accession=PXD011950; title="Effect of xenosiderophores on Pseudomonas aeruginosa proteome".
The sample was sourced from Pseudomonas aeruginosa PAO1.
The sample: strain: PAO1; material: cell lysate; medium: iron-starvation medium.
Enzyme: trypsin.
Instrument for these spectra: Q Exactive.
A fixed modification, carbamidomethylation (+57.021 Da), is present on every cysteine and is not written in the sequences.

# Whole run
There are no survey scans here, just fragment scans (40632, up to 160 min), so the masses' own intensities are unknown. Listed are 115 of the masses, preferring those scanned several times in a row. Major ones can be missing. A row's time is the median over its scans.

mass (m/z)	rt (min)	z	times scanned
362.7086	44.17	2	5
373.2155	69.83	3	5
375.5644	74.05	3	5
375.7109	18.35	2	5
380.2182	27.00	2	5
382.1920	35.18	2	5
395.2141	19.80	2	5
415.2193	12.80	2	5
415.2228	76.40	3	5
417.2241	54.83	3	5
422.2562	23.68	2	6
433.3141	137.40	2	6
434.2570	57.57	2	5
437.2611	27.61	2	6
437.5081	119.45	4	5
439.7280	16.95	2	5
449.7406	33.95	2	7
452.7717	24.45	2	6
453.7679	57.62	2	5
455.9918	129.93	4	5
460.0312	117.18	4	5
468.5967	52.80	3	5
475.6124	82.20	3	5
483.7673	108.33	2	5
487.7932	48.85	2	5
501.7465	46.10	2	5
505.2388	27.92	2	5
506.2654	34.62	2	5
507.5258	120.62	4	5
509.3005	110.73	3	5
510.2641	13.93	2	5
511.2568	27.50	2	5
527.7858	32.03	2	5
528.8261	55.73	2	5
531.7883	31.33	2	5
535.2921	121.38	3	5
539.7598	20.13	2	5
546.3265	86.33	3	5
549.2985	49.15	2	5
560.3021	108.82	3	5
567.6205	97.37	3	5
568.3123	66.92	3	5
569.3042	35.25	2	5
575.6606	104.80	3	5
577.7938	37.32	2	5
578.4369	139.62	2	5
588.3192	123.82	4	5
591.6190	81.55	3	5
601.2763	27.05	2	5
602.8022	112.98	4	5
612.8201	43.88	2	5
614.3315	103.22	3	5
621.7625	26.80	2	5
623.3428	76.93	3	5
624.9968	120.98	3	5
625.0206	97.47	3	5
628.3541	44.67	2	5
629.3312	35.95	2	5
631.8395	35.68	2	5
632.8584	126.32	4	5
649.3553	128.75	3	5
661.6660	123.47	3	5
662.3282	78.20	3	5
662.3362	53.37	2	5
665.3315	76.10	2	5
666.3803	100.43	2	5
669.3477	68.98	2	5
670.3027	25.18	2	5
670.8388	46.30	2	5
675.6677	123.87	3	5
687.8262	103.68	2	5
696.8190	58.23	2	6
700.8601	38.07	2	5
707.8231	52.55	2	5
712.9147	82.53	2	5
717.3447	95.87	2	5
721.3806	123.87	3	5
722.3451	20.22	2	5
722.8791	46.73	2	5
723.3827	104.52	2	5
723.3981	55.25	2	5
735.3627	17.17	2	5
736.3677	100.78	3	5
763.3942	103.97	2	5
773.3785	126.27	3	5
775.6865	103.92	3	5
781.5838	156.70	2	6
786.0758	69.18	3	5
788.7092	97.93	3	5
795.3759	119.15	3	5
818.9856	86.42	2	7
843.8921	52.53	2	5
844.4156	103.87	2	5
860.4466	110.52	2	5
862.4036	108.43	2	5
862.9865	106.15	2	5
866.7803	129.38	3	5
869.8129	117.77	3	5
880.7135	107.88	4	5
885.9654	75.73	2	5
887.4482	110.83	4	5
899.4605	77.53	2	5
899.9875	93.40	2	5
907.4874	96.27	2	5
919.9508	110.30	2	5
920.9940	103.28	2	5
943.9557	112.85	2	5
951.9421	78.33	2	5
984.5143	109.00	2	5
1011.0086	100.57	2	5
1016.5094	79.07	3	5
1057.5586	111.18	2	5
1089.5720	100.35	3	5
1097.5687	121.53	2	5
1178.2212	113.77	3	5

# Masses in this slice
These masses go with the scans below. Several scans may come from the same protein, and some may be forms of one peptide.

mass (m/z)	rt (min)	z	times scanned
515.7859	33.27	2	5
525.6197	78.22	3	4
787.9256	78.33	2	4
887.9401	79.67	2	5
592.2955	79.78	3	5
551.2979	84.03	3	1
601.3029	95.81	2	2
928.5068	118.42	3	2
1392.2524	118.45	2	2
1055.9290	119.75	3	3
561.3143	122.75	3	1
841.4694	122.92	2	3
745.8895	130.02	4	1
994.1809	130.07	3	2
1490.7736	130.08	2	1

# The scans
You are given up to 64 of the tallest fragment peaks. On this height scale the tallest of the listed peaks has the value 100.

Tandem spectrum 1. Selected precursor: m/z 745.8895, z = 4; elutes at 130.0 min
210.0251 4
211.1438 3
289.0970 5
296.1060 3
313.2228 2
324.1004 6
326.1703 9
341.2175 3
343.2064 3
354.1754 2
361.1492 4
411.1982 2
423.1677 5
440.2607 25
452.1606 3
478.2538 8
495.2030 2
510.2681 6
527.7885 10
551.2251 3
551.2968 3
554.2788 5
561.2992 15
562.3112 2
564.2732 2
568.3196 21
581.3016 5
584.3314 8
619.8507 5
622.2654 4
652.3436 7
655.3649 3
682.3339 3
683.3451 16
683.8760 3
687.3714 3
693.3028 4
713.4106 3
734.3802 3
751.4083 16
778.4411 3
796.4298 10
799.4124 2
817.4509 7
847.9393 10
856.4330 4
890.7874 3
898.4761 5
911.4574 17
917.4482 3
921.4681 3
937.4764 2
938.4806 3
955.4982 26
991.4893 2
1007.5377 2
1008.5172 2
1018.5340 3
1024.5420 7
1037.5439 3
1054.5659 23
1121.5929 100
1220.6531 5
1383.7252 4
Assignment: GPQQVAAVFGVLAAGACYVPLDIDQPPAR
Match probability: 99%
Other contenders: n/a
Peak identities:
ion	m/z
int. PL	211.1438
int. GAC	289.0970
int. CY-CO	296.1060
int. CY	324.1004
int. PLD	326.1703
int. VAAV	341.2175
y3	343.2064
int. PQQ	354.1754
b4	411.1982
int. CYV	423.1677
y4	440.2607
int. GACY	452.1606
b5	510.2681
y5-NH3	551.2968
int. PLDID	554.2788
y10^2+	561.2992
b6-NH3	564.2732
y5	568.3196
b6	581.3016
b7	652.3436
y6	683.3451
b8-NH3	734.3802
b8	751.4083
y7	796.4298
b9	898.4761
y8	911.4574
b10	955.4982
y9	1024.5420
b11-NH3	1037.5439
b11	1054.5659
y10	1121.5929
y11	1220.6531
y12	1383.7252

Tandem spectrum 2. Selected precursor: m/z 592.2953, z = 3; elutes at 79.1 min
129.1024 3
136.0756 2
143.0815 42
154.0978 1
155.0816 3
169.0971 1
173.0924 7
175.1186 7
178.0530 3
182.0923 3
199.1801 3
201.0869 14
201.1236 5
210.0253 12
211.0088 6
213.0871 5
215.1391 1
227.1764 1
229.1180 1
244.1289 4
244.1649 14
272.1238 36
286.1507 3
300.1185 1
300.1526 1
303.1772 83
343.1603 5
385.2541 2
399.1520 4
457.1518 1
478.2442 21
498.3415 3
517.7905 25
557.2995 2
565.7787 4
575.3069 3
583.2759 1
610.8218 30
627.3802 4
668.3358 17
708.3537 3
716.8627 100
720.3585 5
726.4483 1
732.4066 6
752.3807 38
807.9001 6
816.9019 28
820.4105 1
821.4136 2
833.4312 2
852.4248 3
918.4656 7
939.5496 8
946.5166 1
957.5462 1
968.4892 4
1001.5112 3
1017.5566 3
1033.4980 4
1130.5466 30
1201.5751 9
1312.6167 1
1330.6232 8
Assignment: AAEAPDADALLYRDQR
Match probability: 99%
Other contenders: n/a
Peak identities:
ion	m/z
imm Y	136.0756
b2	143.0815
int. AP	169.0971
int. AE-CO	173.0924
y1	175.1186
int. LL-CO	199.1801
int. AE	201.0869
int. PD	213.0871
int. LL	227.1764
a3	244.1289
b3	272.1238
y2-NH3	286.1507
int. DAL	300.1526
y2	303.1772
b4	343.1603
int. PDAD	399.1520
y8^2+	517.7905
y9^2+	575.3069
int. PDADAL	583.2759
y10^2+	610.8218
y11^2+	668.3358
y12-NH3^2+	708.3537
y12^2+	716.8627
y13^2+	752.3807
y14-H2O^2+	807.9001
y14^2+	816.9019
y6-NH3	833.4312
y15^2+	852.4248
y7-NH3	946.5166
b12	1201.5751

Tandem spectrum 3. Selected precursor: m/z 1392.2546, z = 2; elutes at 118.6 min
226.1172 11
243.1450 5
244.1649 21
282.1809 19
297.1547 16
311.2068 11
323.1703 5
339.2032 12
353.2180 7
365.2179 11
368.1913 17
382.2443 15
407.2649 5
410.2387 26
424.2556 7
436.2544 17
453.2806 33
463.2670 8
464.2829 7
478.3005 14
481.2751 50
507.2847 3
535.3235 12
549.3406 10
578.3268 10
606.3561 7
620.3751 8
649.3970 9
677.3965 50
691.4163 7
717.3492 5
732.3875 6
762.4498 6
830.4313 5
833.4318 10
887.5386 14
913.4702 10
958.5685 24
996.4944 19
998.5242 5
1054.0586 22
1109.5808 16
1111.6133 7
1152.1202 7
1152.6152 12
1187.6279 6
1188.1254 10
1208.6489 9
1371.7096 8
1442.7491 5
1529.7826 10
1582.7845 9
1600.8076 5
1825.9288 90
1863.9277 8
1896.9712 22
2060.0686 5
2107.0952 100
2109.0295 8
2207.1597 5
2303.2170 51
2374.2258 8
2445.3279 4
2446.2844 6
Assignment: GPALAAPVPLAPQASAYVIYTSGSTGVPK
Match probability: 99%
Other contenders: n/a
Peak identities:
ion	m/z
b3	226.1172
y2	244.1649
int. PAL	282.1809
int. APQ	297.1547
a4	311.2068
b4	339.2032
int. PALA	353.2180
int. APVP	365.2179
int. APQA	368.1913
y4-H2O	382.2443
int. PVPL	407.2649
b5	410.2387
int. PALAA	424.2556
a6	453.2806
b6-H2O	463.2670
int. PVPLA	478.3005
b6	481.2751
b7	578.3268
a8	649.3970
b8	677.3965
y8	732.3875
y9	833.4318
b10	887.5386
y18^2+	913.4702
b11	958.5685
y10	996.4944
y21^2+	1054.0586
y11	1109.5808
y23^2+	1152.1202
y23^2+ 13C	1152.6152
y24^2+	1187.6279
y24^2+ 13C	1188.1254
y12	1208.6489
y13	1371.7096
y14	1442.7491
y15	1529.7826
y16-H2O	1582.7845
y16	1600.8076
y18	1825.9288
y19	1896.9712
y21	2107.0952
y23	2303.2170
y24	2374.2258
y25	2445.3279

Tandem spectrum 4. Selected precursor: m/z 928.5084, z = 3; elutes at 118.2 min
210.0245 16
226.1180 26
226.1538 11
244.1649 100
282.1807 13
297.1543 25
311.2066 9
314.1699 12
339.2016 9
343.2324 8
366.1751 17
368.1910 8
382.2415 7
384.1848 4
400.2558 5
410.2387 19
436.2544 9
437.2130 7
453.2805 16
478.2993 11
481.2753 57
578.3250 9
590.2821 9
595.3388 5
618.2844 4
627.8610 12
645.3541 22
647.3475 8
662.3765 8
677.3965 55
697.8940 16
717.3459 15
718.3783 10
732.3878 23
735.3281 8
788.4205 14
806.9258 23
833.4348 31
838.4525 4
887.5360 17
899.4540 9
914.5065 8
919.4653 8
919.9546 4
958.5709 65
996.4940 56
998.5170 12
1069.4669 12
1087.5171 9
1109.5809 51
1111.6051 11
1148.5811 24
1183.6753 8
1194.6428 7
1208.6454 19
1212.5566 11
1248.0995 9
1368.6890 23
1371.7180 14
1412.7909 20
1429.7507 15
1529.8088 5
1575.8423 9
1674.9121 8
Same neutral mass as scan 3, at another charge and at about the same time. Shared peaks include scan 3's b11, y2, y8, y9, y10, y11, y12 and y13.
Assignment: GPALAAPVPLAPQASAYVIYTSGSTGVPK
Match probability: 98%
Other contenders: n/a
Peak identities:
ion	m/z
b3	226.1180
y2-H2O	226.1538
y2	244.1649
int. PAL	282.1807
int. APQ	297.1543
a4	311.2066
b4	339.2016
y3	343.2324
int. APQA	368.1910
y4-H2O	382.2415
int. PQAS	384.1848
y4	400.2558
b5	410.2387
a6	453.2805
int. PVPLA	478.2993
b6	481.2753
b7	578.3250
int. PQASAY	618.2844
y7	645.3541
b8	677.3965
y8	732.3878
y9	833.4348
b10	887.5360
b11	958.5709
y10	996.4940
y11	1109.5809
b13	1183.6753
y12	1208.6454
y13	1371.7180
b16	1412.7909
b17	1575.8423
b18	1674.9121

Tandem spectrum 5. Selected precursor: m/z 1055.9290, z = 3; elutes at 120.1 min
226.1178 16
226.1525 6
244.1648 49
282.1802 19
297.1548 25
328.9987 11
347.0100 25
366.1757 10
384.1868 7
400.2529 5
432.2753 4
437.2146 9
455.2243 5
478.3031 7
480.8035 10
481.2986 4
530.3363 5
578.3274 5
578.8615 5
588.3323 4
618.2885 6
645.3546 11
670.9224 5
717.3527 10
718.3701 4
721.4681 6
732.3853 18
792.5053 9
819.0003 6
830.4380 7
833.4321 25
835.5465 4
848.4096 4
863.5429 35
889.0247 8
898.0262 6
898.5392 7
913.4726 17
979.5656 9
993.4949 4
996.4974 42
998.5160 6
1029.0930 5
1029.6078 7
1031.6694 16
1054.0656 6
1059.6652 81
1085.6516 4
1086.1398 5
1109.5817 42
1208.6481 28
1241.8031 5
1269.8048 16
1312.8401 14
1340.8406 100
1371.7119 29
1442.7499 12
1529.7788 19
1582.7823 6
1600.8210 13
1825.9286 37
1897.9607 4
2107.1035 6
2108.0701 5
Relative to scan 4, this peptide measures about 382.26 Da heavier. Recurring here: that scan's y4, y7, y8, y9, y10, y11, y12 and y13. Moved by the same mass: that scan's b4 to 721.4681 (b7 here), b5 to 792.5053 (b8 here), b6 to 863.5429 (b9 here), b8 to 1059.6652 (b11 here), b10 to 1269.8048 (b13 here).
Assignment: LLRGPALAAPVPLAPQASAYVIYTSGSTGVPK
Match probability: 99%
Other contenders: n/a
Peak identities:
ion	m/z
int. PQ	226.1178
y2-H2O	226.1525
y2	244.1648
int. PAL	282.1802
int. APQ	297.1548
int. PQAS	384.1868
y4	400.2529
b9^2+	432.2753
int. PQASA	455.2243
int. PVPLA	478.3031
b10^2+	480.8035
b11^2+	530.3363
int. PLAPQA	578.3274
b12^2+	578.8615
y6	588.3323
int. PQASAY	618.2885
y7	645.3546
b14^2+	670.9224
b7	721.4681
y8	732.3853
b8	792.5053
b17^2+	819.0003
y9	833.4321
a9	835.5465
b9	863.5429
b19-H2O^2+	889.0247
b19^2+	898.0262
y18^2+	913.4726
b20^2+	979.5656
y10	996.4974
b21^2+	1029.0930
a11	1031.6694
y21^2+	1054.0656
b11	1059.6652
b22^2+	1085.6516
y11	1109.5817
y12	1208.6481
a13	1241.8031
b13	1269.8048
a14	1312.8401
b14	1340.8406
y13	1371.7119
y14	1442.7499
y15	1529.7788
y16	1600.8210
y18	1825.9286
y21	2107.1035

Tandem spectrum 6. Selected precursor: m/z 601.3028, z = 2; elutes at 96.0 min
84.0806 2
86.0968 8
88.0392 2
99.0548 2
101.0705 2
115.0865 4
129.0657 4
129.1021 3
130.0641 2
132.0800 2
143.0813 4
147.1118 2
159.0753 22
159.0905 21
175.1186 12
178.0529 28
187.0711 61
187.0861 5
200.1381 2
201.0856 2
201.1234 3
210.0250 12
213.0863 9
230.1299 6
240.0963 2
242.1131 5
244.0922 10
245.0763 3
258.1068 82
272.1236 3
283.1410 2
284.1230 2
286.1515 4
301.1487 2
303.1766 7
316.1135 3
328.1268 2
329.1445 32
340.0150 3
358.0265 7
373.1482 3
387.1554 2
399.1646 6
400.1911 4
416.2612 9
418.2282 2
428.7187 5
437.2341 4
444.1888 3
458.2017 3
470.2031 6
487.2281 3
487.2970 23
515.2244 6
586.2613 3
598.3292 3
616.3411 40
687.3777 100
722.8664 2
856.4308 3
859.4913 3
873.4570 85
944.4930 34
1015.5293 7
Assignment: DAAAWAEAIQR
Match probability: 99%
Other contenders: n/a
Peak identities:
ion	m/z
imm L/I	86.0968
a1	88.0392
imm Q	101.0705
int. AA-CO	115.0865
int. AA	143.0813
a2	159.0753
imm W	159.0905
y1	175.1186
b2	187.0711
int. AE	201.0856
b3-H2O	240.0963
b3	258.1068
int. AEA	272.1236
y2-NH3	286.1515
a4	301.1487
y2	303.1766
b4	329.1445
y3	416.2612
y7-NH3^2+	428.7187
y7^2+	437.2341
int. AWAE	458.2017
a5	487.2281
y4	487.2970
b5	515.2244
b6	586.2613
y5-H2O	598.3292
y5	616.3411
y6	687.3777
y7-NH3	856.4308
y7	873.4570
y8	944.4930
y9	1015.5293

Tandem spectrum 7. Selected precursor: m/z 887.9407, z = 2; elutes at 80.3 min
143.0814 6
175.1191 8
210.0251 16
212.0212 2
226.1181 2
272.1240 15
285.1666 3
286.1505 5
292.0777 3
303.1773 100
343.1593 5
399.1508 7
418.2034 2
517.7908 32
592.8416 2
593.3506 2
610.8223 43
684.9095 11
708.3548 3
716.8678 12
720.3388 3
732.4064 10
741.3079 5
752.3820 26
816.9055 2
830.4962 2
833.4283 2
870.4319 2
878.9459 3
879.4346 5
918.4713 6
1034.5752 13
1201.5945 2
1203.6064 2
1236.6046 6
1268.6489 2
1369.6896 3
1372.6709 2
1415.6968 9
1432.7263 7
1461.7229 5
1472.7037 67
Same neutral mass as scan 2, in a different charge state. The peaks in common include scan 2's b4, y1, y2, y8^2+, y10^2+, y12^2+, y13^2+ and y14^2+.
Assignment: AAEAPDADALLYRDQR
Match probability: 99%
Other contenders: n/a
Peak identities:
ion	m/z
b2	143.0814
y1	175.1191
b3	272.1240
y2-H2O	285.1666
y2-NH3	286.1505
y2	303.1773
b4	343.1593
int. PDAD	399.1508
y3	418.2034
y8^2+	517.7908
y10^2+	610.8223
y12-NH3^2+	708.3548
y12^2+	716.8678
y5-NH3	720.3388
b8	741.3079
y13^2+	752.3820
y14^2+	816.9055
y6-NH3	833.4283
p-NH3^2+	879.4346
y8	1034.5752
y10-NH3	1203.6064
y12-NH3	1415.6968
y12	1432.7263
b14	1472.7037

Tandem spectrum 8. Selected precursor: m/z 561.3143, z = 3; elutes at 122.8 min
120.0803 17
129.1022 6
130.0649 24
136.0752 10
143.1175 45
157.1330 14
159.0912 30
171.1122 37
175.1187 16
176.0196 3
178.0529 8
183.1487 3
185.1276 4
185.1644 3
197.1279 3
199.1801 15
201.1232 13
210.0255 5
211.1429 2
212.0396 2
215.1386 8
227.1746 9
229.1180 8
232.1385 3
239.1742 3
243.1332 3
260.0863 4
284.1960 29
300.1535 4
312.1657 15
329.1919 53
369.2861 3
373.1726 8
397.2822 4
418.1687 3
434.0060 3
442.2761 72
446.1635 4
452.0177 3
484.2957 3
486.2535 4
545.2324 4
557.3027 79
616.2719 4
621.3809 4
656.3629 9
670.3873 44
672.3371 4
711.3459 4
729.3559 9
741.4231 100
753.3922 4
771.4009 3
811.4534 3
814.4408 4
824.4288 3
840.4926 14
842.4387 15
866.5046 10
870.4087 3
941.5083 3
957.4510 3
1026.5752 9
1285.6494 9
Assignment: AVLLSGDWVALDLPGR
Match probability: 99%
Other contenders: n/a
Peak identities:
ion	m/z
a2	143.1175
int. AL-CO	157.1330
imm W	159.0912
b2	171.1122
y1	175.1187
int. LP-CO	183.1487
int. AL	185.1276
int. LL-CO	199.1801
int. LS	201.1232
int. LP	211.1429
int. LL	227.1746
int. LD	229.1180
y2	232.1385
int. SGD	260.0863
b3	284.1960
int. ALD	300.1535
y3-NH3	312.1657
y3	329.1919
a4	369.2861
int. LSGD	373.1726
b4	397.2822
y4	442.2761
int. SGDW	446.1635
y5	557.3027
b7	656.3629
y6	670.3873
y7	741.4231
a8	814.4408
b8-H2O	824.4288
y8	840.4926
b8	842.4387
b9	941.5083
y9	1026.5752
y12	1285.6494

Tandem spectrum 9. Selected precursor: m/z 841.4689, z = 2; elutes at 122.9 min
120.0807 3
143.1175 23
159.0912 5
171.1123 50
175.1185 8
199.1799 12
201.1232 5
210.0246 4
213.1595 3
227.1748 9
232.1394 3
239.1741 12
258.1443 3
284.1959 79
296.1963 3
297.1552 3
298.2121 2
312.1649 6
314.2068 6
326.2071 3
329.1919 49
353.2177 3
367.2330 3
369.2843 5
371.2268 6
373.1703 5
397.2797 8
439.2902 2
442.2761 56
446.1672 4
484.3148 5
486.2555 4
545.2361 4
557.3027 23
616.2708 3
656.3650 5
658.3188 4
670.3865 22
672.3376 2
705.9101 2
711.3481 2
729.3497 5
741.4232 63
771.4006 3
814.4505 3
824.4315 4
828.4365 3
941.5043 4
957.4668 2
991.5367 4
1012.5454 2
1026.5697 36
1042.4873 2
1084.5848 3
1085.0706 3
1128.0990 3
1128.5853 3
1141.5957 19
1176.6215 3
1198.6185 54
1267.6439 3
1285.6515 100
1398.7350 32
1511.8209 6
Same neutral mass as scan 8, in a different charge state and at about the same time. The peaks in common include scan 8's y2, y3, y4, y5, y6, y7, y9 and y12.
Assignment: AVLLSGDWVALDLPGR
Match probability: 99%
Other contenders: n/a
Peak identities:
ion	m/z
a2	143.1175
imm W	159.0912
b2	171.1123
y1	175.1185
int. LL-CO	199.1799
int. LS	201.1232
int. VL	213.1595
int. LL	227.1748
y2	232.1394
int. LSG	258.1443
b3	284.1959
int. LLS-H2O	296.1963
y3-NH3	312.1649
int. LLS	314.2068
y3	329.1919
a4	369.2843
int. LLSG	371.2268
int. LSGD	373.1703
b4	397.2797
y4	442.2761
int. SGDW	446.1672
b5	484.3148
y5	557.3027
b7	656.3650
y6	670.3865
y7	741.4232
b8-H2O	824.4315
b9	941.5043
b10	1012.5454
y9	1026.5697
y10	1141.5957
y11	1198.6185
y12-H2O	1267.6439
y12	1285.6515
y13	1398.7350
y14	1511.8209

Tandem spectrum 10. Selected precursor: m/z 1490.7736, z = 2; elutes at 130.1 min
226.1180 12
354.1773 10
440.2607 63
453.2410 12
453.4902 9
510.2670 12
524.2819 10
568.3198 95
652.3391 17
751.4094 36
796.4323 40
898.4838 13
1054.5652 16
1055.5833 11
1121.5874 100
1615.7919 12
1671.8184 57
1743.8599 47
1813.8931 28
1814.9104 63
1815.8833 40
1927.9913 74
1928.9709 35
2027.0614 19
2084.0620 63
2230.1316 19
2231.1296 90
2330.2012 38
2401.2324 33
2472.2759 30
The same neutral mass as scan 1, in a different charge state and at about the same time. Shared peaks include that scan's b7, b8, b9, b11, y4, y5, y7 and y10.
Assignment: GPQQVAAVFGVLAAGACYVPLDIDQPPAR
Match probability: 90%
Other contenders: n/a
Peak identities:
ion	m/z
int. PQ	226.1180
int. PQQ	354.1773
y4	440.2607
b5	510.2670
int. PQQVA	524.2819
y5	568.3198
b7	652.3391
b8	751.4094
y7	796.4323
b9	898.4838
b11	1054.5652
y10	1121.5874
y15	1671.8184
b18-NH3	1743.8599
y17	1813.8931
y21	2230.1316

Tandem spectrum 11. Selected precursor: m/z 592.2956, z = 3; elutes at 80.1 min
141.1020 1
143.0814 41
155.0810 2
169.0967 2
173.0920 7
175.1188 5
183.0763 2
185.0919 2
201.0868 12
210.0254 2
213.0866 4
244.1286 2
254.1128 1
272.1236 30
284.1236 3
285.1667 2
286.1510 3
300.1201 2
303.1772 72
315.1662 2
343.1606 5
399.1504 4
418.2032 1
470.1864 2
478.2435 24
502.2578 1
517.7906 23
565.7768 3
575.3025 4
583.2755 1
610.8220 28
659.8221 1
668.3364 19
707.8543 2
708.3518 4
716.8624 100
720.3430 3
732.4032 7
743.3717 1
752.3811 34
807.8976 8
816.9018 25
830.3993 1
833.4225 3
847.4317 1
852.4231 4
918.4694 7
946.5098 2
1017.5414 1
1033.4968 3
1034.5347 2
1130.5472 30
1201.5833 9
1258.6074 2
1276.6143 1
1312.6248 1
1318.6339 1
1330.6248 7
The same precursor as scan 2. The peaks in common include that scan's y8^2+, y9^2+, y10^2+, y11^2+, y12^2+, y13^2+, y14^2+ and y15^2+.
Assignment: AAEAPDADALLYRDQR
Match probability: 99%
Other contenders: n/a
Peak identities:
ion	m/z
int. AP-CO	141.1020
b2	143.0814
int. AP	169.0967
int. AE-CO	173.0920
y1	175.1188
int. AE-H2O	183.0763
int. PD-CO	185.0919
int. AE	201.0868
int. PD	213.0866
a3	244.1286
b3-H2O	254.1128
b3	272.1236
int. APD	284.1236
y2-H2O	285.1667
y2-NH3	286.1510
y2	303.1772
a4	315.1662
b4	343.1606
int. PDAD	399.1504
y3	418.2032
int. PDADA	470.1864
y8^2+	517.7906
y9^2+	575.3025
int. PDADAL	583.2755
y10^2+	610.8220
y11-NH3^2+	659.8221
y11^2+	668.3364
y12-H2O^2+	707.8543
y12-NH3^2+	708.3518
y12^2+	716.8624
y5-NH3	720.3430
y13-H2O^2+	743.3717
y13^2+	752.3811
y14-H2O^2+	807.8976
y14^2+	816.9018
y6-NH3	833.4225
y15^2+	852.4231
y7-NH3	946.5098
y8-NH3	1017.5414
b12	1201.5833
y11-NH3	1318.6339

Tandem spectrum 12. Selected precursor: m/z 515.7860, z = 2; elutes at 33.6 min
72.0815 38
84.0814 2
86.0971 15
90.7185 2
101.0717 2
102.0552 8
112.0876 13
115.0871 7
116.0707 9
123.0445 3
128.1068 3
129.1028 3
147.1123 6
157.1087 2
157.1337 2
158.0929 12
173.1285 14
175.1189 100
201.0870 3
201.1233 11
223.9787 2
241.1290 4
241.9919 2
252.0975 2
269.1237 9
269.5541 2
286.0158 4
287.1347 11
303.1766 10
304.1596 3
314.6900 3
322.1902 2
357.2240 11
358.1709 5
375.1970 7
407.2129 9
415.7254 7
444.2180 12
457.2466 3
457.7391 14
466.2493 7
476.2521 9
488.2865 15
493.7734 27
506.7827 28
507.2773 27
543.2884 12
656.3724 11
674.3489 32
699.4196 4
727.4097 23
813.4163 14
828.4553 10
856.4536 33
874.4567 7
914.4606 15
Assignment: VTRGELAER
Match probability: 99%
Other contenders: n/a
Peak identities:
ion	m/z
imm V	72.0815
imm L/I	86.0971
imm E	102.0552
imm R-NH3	112.0876
y1-H2O	157.1087
y1-NH3	158.0929
a2	173.1285
y1	175.1189
int. AE	201.0870
b2	201.1233
y2-NH3	287.1347
y2	304.1596
b3	357.2240
y3-NH3	358.1709
y3	375.1970
y7-NH3^2+	407.2129
y7^2+	415.7254
int. TRGE	444.2180
y8-H2O^2+	457.2466
y8-NH3^2+	457.7391
y8^2+	466.2493
y4	488.2865
p-H2O^2+	506.7827
p-NH3^2+	507.2773
b5	543.2884
b6	656.3724
y6	674.3489
a7	699.4196
b7	727.4097
y7-NH3	813.4163
a8	828.4553
b8	856.4536
y8-NH3	914.4606

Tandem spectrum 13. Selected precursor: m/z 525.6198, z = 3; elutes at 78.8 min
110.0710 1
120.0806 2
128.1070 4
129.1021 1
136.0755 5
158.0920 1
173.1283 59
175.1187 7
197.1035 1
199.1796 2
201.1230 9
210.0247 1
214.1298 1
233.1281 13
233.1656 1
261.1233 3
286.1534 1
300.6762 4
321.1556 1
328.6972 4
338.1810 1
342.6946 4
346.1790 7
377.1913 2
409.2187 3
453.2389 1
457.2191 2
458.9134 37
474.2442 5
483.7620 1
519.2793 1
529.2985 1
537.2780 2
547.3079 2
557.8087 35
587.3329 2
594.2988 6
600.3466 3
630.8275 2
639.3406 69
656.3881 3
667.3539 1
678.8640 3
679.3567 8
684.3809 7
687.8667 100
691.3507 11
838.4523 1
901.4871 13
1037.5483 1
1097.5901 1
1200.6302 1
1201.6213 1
Assignment: SIPYGRPLPGQAYR
Match probability: 99%
Other contenders: n/a
Peak identities:
ion	m/z
imm Y	136.0755
y1-NH3	158.0920
a2	173.1283
y1	175.1187
b2	201.1230
int. GR	214.1298
int. PY-CO	233.1281
int. PY	261.1233
y2-NH3	321.1556
y2	338.1810
y6^2+	346.1790
int. YGR	377.1913
y3	409.2187
y12^3+	458.9134
int. PYGR	474.2442
y9^2+	529.2985
y4	537.2780
y10^2+	557.8087
y5	594.2988
y11-NH3^2+	630.8275
y11^2+	639.3406
y12-NH3^2+	679.3567
int. PYGRPL	684.3809
y12^2+	687.8667
y6	691.3507
y8	901.4871
y10-NH3	1097.5901

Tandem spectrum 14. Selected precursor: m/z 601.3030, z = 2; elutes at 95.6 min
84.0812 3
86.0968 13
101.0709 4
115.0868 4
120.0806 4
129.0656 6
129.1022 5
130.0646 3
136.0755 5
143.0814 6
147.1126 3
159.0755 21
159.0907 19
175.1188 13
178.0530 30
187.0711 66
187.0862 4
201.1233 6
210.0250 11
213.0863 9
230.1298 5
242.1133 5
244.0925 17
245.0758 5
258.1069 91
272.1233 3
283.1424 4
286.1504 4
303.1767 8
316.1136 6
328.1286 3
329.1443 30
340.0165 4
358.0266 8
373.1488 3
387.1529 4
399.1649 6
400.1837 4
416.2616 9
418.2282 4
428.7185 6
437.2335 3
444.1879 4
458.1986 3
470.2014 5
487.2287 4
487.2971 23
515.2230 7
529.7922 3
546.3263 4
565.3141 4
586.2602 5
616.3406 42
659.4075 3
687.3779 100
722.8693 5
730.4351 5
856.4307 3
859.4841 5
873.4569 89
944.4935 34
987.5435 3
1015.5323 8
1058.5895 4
Same precursor as scan 6 and at about the same time. Shared peaks include scan 6's y3, y4, y5, y6, y7, y7^2+, y8 and y9.
Assignment: DAAAWAEAIQR
Match probability: 99%
Other contenders: n/a
Peak identities:
ion	m/z
imm L/I	86.0968
imm Q	101.0709
int. AA-CO	115.0868
int. AA	143.0814
a2	159.0755
imm W	159.0907
y1	175.1188
b2	187.0711
b3	258.1069
int. AEA	272.1233
y2-NH3	286.1504
y2	303.1767
b4	329.1443
y3	416.2616
y7-NH3^2+	428.7185
y7^2+	437.2335
a5	487.2287
y4	487.2971
b5	515.2230
b6	586.2602
y5	616.3406
y6	687.3779
y7-NH3	856.4307
y7	873.4569
y8	944.4935
y9	1015.5323
Looks chimeric with: AGDLDEAAAQEALKAAEK, 3+, precursor 600.97. Ions: b2 129.0656, y1 147.1126, b3 244.0925, y4 418.2282, y5 546.3263, y6 659.4075, y8 859.4841, y9 987.5435, y10 1058.5895

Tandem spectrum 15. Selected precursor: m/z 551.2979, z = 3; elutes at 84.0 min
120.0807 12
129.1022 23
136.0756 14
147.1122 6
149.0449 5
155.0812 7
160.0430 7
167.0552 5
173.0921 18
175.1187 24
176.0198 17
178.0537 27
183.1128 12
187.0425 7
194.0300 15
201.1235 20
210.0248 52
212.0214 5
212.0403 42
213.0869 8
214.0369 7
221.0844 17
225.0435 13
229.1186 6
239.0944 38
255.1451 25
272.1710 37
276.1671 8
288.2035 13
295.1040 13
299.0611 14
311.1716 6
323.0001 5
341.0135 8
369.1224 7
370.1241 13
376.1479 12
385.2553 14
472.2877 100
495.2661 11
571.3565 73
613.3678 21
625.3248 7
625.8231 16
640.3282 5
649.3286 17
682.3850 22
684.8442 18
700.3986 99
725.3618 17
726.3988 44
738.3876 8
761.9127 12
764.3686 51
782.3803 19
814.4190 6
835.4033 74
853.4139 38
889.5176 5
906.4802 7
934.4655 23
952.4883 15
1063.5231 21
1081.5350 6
Assignment: EAGVRPGDAVEVSLPR
Match probability: 99%
Other contenders: n/a
Peak identities:
ion	m/z
int. PG	155.0812
a2	173.0921
y1	175.1187
int. SL-H2O	183.1128
int. SL	201.1235
int. VE	229.1186
y2-NH3	255.1451
y2	272.1710
y3	385.2553
y4	472.2877
b5-H2O	495.2661
y5	571.3565
y6-H2O	682.3850
y6	700.3986
y14^2+	726.3988
y15^2+	761.9127
b8-H2O	764.3686
b8	782.3803
b9-H2O	835.4033
b9	853.4139
b10-H2O	934.4655
b10	952.4883
b11-H2O	1063.5231
b11	1081.5350

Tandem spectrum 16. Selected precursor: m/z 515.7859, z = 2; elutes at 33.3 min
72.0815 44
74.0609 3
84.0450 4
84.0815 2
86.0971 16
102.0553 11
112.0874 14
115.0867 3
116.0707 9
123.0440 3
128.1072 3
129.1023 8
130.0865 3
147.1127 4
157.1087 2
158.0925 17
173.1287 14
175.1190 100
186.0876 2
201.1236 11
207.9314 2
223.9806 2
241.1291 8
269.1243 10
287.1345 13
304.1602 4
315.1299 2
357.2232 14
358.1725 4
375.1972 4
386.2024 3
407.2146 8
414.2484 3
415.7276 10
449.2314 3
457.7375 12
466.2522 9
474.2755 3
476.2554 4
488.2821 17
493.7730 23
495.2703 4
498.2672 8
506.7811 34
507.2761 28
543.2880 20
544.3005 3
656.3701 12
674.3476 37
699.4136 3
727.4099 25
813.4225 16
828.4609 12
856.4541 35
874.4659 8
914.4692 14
Same precursor as scan 12 and at about the same time. The peaks in common include that scan's b8, y1, y2, y3, y4, y6, y7^2+ and y8^2+.
Assignment: VTRGELAER
Match probability: 99%
Other contenders: n/a
Peak identities:
ion	m/z
imm V	72.0815
imm T	74.0609
imm E-H2O	84.0450
imm L/I	86.0971
imm E	102.0553
imm R-NH3	112.0874
y1-H2O	157.1087
y1-NH3	158.0925
a2	173.1287
y1	175.1190
b2	201.1236
y2-NH3	287.1345
y2	304.1602
b3	357.2232
y3-NH3	358.1725
y3	375.1972
y7-NH3^2+	407.2146
b4	414.2484
y7^2+	415.7276
y8-NH3^2+	457.7375
y8^2+	466.2522
y4	488.2821
p-H2O^2+	506.7811
p-NH3^2+	507.2761
b5	543.2880
b6	656.3701
y6	674.3476
a7	699.4136
b7	727.4099
y7-NH3	813.4225
a8	828.4609
b8	856.4541
y8-NH3	914.4692

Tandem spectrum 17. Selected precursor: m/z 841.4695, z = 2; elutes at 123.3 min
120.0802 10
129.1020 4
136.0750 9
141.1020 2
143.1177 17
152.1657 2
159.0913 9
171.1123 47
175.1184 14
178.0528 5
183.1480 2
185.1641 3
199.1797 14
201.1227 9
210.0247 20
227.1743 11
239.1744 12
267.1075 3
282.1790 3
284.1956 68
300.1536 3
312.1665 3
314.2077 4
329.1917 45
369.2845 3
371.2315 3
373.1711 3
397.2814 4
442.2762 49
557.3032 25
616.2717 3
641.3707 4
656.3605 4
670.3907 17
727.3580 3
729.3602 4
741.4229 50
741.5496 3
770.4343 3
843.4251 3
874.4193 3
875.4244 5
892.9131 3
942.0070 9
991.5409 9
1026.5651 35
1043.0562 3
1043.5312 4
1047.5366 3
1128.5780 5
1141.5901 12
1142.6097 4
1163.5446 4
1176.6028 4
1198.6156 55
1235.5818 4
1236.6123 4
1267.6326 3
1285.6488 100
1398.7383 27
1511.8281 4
The same precursor as scan 9 and at about the same time. The peaks in common include scan 9's y6, y7, y9, y10, y11, y12, y13 and y14.
Assignment: AVLLSGDWVALDLPGR
Match probability: 99%
Other contenders: n/a
Peak identities:
ion	m/z
a2	143.1177
imm W	159.0913
b2	171.1123
y1	175.1184
int. LL-CO	199.1797
int. LS	201.1227
int. LL	227.1743
b3	284.1956
int. ALD	300.1536
y3-NH3	312.1665
int. LLS	314.2077
y3	329.1917
a4	369.2845
int. LSGD	373.1711
b4	397.2814
y4	442.2762
y5	557.3032
b7	656.3605
y6	670.3907
y7	741.4229
y9	1026.5651
y10	1141.5901
y11	1198.6156
y12-H2O	1267.6326
y12	1285.6488
y13	1398.7383
y14	1511.8281

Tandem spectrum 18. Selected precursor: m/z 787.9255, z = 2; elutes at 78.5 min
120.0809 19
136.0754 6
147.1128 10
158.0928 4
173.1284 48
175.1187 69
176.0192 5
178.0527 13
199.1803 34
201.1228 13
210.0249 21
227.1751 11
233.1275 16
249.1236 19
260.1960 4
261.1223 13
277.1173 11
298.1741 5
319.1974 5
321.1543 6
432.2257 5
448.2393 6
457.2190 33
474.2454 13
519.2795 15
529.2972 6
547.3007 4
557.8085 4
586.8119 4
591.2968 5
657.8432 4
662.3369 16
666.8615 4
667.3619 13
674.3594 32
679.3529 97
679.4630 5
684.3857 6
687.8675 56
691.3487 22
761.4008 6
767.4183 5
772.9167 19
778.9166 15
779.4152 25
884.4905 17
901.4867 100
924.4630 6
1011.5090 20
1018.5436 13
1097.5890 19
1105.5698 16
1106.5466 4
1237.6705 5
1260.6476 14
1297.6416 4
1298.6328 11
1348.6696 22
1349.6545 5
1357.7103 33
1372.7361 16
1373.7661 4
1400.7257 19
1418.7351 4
The same neutral mass as scan 13, in a different charge state and at about the same time. Recurring here: that scan's b2, y1, y6, y8, y9^2+, y10^2+ and y12^2+.
Assignment: SIPYGRPLPGQAYR
Match probability: 99%
Other contenders: n/a
Peak identities:
ion	m/z
imm Y	136.0754
y1-NH3	158.0928
a2	173.1284
y1	175.1187
b2	201.1228
int. PY-CO	233.1275
int. PY	261.1223
b3	298.1741
y2-NH3	321.1543
int. PYGR	474.2454
y9^2+	529.2972
y10^2+	557.8085
b6	674.3594
y12-NH3^2+	679.3529
int. PYGRPL	684.3857
y12^2+	687.8675
y6	691.3487
p-H2O^2+	778.9166
p-NH3^2+	779.4152
b8	884.4905
y8	901.4867
y10-NH3	1097.5890
b12	1237.6705
y11-NH3	1260.6476
y12-NH3	1357.7103
a13	1372.7361
b13	1400.7257
Looks chimeric with: LIDQSTQEIVETAK, 2+, precursor 787.92. Ions: y1 147.1128, b2 227.1751, y3 319.1974, y4 448.2393, y9 1018.5436, y10 1105.5698

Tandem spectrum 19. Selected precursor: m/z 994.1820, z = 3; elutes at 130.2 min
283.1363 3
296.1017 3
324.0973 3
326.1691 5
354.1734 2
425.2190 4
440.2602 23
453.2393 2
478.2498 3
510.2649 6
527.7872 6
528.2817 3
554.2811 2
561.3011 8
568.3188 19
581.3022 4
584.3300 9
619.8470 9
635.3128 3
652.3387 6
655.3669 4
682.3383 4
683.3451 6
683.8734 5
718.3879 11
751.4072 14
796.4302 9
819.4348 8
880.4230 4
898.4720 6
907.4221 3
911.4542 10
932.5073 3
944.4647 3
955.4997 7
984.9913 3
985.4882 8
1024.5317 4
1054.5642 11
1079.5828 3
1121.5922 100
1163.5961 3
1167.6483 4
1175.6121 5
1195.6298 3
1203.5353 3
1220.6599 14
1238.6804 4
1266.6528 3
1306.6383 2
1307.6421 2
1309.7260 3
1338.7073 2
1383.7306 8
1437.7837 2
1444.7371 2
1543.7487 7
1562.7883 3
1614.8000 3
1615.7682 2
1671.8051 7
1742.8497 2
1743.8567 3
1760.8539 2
Same neutral mass as scan 1, at another charge and at about the same time. The peaks in common include scan 1's y6, y7, y8, y9, y10, y10^2+, y11 and y12.
Assignment: GPQQVAAVFGVLAAGACYVPLDIDQPPAR
Match probability: 98%
Other contenders: n/a
Peak identities:
ion	m/z
b3	283.1363
int. PLD	326.1691
int. PQQ	354.1734
y4	440.2602
b5	510.2649
int. PLDID	554.2811
y10^2+	561.3011
y5	568.3188
b6	581.3022
b7-NH3	635.3128
b7	652.3387
int. PLDIDQ	682.3383
y6	683.3451
b8	751.4072
y7	796.4302
b9	898.4720
y8	911.4542
b10	955.4997
y9	1024.5317
b11	1054.5642
y10	1121.5922
b12	1167.6483
y11	1220.6599
b13	1238.6804
b14	1309.7260
y12	1383.7306
b16	1437.7837
y13	1543.7487
y14	1614.8000
y15	1671.8051
y16	1742.8497
b18-NH3	1743.8567
b18	1760.8539

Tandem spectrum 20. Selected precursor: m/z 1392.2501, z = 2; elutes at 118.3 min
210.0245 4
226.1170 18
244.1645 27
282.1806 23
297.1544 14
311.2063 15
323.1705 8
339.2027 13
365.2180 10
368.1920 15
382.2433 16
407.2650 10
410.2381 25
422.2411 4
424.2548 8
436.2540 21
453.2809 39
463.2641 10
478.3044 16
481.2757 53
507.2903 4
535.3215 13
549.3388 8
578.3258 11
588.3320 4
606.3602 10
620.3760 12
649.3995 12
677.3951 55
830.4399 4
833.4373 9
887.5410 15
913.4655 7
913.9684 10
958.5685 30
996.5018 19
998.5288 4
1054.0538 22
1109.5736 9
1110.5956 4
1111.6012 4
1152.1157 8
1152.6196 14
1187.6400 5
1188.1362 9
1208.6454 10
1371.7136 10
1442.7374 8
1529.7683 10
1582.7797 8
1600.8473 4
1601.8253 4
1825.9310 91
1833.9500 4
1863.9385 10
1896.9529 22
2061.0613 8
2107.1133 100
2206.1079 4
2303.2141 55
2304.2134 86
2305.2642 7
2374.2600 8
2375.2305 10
Same precursor as scan 3 and at about the same time. Shared peaks include that scan's y18^2+, y19, y21, y21^2+, y23, y23^2+, y24 and y24^2+.
Assignment: GPALAAPVPLAPQASAYVIYTSGSTGVPK
Match probability: 99%
Other contenders: n/a
Peak identities:
ion	m/z
b3	226.1170
y2	244.1645
int. PAL	282.1806
int. APQ	297.1544
a4	311.2063
b4	339.2027
int. APVP	365.2180
int. APQA	368.1920
y4-H2O	382.2433
int. PVPL	407.2650
b5	410.2381
int. PALAA	424.2548
a6	453.2809
b6-H2O	463.2641
int. PVPLA	478.3044
b6	481.2757
int. PLAPQ	507.2903
b7	578.3258
y6	588.3320
a8	649.3995
b8	677.3951
y9	833.4373
b10	887.5410
y18^2+	913.4655
y18^2+ 13C	913.9684
b11	958.5685
y10	996.5018
y21^2+	1054.0538
y11	1109.5736
y23^2+	1152.1157
y23^2+ 13C	1152.6196
y24^2+	1187.6400
y24^2+ 13C	1188.1362
y12	1208.6454
y13	1371.7136
y14	1442.7374
y15	1529.7683
y18	1825.9310
y19	1896.9529
y21	2107.1133
y23	2303.2141
y23 13C	2304.2134
y24	2374.2600

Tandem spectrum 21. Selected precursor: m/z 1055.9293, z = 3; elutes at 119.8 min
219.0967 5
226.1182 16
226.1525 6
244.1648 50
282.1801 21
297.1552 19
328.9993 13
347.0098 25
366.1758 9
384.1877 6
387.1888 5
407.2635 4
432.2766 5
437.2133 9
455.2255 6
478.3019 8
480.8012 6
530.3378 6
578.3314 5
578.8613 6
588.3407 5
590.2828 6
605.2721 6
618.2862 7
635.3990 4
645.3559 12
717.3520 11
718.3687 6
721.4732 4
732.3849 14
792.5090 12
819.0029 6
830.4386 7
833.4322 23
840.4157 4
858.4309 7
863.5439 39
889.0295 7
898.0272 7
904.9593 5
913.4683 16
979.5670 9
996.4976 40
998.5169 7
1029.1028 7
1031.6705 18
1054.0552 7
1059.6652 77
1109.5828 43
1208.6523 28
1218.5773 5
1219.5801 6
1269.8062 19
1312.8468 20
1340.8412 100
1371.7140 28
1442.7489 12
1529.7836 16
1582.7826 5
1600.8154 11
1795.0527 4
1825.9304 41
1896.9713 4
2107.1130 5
The same precursor as scan 5 and at about the same time. The peaks in common include that scan's y13, y14, y15, y16, y18, y18^2+, y21 and y21^2+.
Assignment: LLRGPALAAPVPLAPQASAYVIYTSGSTGVPK
Match probability: 99%
Other contenders: n/a
Peak identities:
ion	m/z
int. PQ	226.1182
y2-H2O	226.1525
y2	244.1648
int. PAL	282.1801
int. APQ	297.1552
int. PQAS	384.1877
int. PVPL	407.2635
b9^2+	432.2766
int. PQASA	455.2255
int. PVPLA	478.3019
b10^2+	480.8012
b11^2+	530.3378
int. PLAPQA	578.3314
b12^2+	578.8613
y6	588.3407
int. PQASAY	618.2862
b13^2+	635.3990
y7	645.3559
b7	721.4732
y8	732.3849
b8	792.5090
b17^2+	819.0029
y9	833.4322
b9	863.5439
b19-H2O^2+	889.0295
b19^2+	898.0272
y18-NH3^2+	904.9593
y18^2+	913.4683
b20^2+	979.5670
y10	996.4976
b21^2+	1029.1028
a11	1031.6705
y21^2+	1054.0552
b11	1059.6652
y11	1109.5828
y12	1208.6523
b13	1269.8062
a14	1312.8468
b14	1340.8412
y13	1371.7140
y14	1442.7489
y15	1529.7836
y16	1600.8154
b19	1795.0527
y18	1825.9304
y19	1896.9713
y21	2107.1130

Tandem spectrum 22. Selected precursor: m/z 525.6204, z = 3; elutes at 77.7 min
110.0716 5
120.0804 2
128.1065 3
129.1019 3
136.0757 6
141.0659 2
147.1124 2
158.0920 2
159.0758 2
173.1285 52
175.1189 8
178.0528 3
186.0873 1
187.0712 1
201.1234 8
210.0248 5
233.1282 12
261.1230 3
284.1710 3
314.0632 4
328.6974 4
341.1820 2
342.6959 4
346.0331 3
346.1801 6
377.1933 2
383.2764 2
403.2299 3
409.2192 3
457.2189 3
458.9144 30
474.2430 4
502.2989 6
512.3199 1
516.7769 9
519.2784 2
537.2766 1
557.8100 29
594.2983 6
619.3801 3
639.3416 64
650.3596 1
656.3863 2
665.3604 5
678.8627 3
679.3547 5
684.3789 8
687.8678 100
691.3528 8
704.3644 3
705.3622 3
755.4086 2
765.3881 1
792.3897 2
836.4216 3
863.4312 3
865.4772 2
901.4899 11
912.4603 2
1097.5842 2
The same precursor as scan 13. Shared peaks include that scan's y5, y6, y6^2+, y8, y10^2+, y11^2+, y12^2+ and y12^3+.
Assignment: SIPYGRPLPGQAYR
Match probability: 99%
Other contenders: n/a
Peak identities:
ion	m/z
imm Y	136.0757
y1-NH3	158.0920
a2	173.1285
y1	175.1189
int. GQ	186.0873
b2	201.1234
int. PY-CO	233.1282
int. PY	261.1230
y6^2+	346.1801
int. YGR	377.1933
y3	409.2192
y12^3+	458.9144
int. PYGR	474.2430
y4	537.2766
y10^2+	557.8100
y5	594.2983
y11^2+	639.3416
y12-NH3^2+	679.3547
int. PYGRPL	684.3789
y12^2+	687.8678
y6	691.3528
y8	901.4899
y10-NH3	1097.5842

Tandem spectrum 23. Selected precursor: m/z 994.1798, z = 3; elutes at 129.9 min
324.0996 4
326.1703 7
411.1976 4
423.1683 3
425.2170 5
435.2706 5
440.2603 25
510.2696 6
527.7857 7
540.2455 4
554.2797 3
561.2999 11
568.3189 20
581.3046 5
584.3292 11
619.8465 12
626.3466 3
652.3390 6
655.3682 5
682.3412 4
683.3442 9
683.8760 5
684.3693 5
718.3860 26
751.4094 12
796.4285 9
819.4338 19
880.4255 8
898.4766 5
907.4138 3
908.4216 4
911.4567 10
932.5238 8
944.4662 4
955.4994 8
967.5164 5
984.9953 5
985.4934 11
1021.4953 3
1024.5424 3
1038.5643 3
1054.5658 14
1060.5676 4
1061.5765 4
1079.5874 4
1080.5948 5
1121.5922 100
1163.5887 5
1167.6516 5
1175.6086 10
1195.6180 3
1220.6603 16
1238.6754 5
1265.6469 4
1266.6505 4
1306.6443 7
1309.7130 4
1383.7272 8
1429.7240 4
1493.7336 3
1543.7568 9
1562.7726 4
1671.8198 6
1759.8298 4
The same precursor as scan 19 and at about the same time. Shared peaks include that scan's y8, y9, y10, y10^2+, y11, y12, y13 and y15.
Assignment: GPQQVAAVFGVLAAGACYVPLDIDQPPAR
Match probability: 98%
Other contenders: n/a
Peak identities:
ion	m/z
int. CY	324.0996
int. PLD	326.1703
b4	411.1976
int. CYV	423.1683
y4	440.2603
b5	510.2696
int. PLDID	554.2797
y10^2+	561.2999
y5	568.3189
b6	581.3046
b7	652.3390
int. PLDIDQ	682.3412
y6	683.3442
b8	751.4094
y7	796.4285
b9	898.4766
y8	911.4567
b10	955.4994
y9	1024.5424
b11	1054.5658
y10	1121.5922
b12	1167.6516
y11	1220.6603
b13	1238.6754
b14	1309.7130
y12	1383.7272
y13	1543.7568
y15	1671.8198

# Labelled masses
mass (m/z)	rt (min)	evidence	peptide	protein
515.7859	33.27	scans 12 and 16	VTRGELAER	pchE
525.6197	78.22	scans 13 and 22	SIPYGRPLPGQAYR	pchE
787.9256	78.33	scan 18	SIPYGRPLPGQAYR	pchE
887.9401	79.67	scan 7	AAEAPDADALLYRDQR	pchE
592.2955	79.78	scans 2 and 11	AAEAPDADALLYRDQR	pchE
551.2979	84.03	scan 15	EAGVRPGDAVEVSLPR	pchE
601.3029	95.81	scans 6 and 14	DAAAWAEAIQR	pchE
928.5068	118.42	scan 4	GPALAAPVPLAPQASAYVIYTSGSTGVPK	pchE
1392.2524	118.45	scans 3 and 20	GPALAAPVPLAPQASAYVIYTSGSTGVPK	pchE
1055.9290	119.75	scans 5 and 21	LLRGPALAAPVPLAPQASAYVIYTSGSTGVPK	pchE
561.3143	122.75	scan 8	AVLLSGDWVALDLPGR	pchE
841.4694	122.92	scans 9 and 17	AVLLSGDWVALDLPGR	pchE
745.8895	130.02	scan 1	GPQQVAAVFGVLAAGACYVPLDIDQPPAR	pchE
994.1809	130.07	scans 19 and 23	GPQQVAAVFGVLAAGACYVPLDIDQPPAR	pchE
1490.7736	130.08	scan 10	GPQQVAAVFGVLAAGACYVPLDIDQPPAR	pchE

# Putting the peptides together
- Scans 1, 2, 3, 4, 5, 6, 7, 8, 9, 10, 11, 12, 13, 14, 15, 16, 17, 18, 19, 20, 21, 22 and 23: 9 peptides of Pyochelin synthetase PchE (pchE, G3XCV2). These scans cover residues 564-588, 598-642, 674-705, 768-778, 809-824 and 862-875 of its 1438 residues.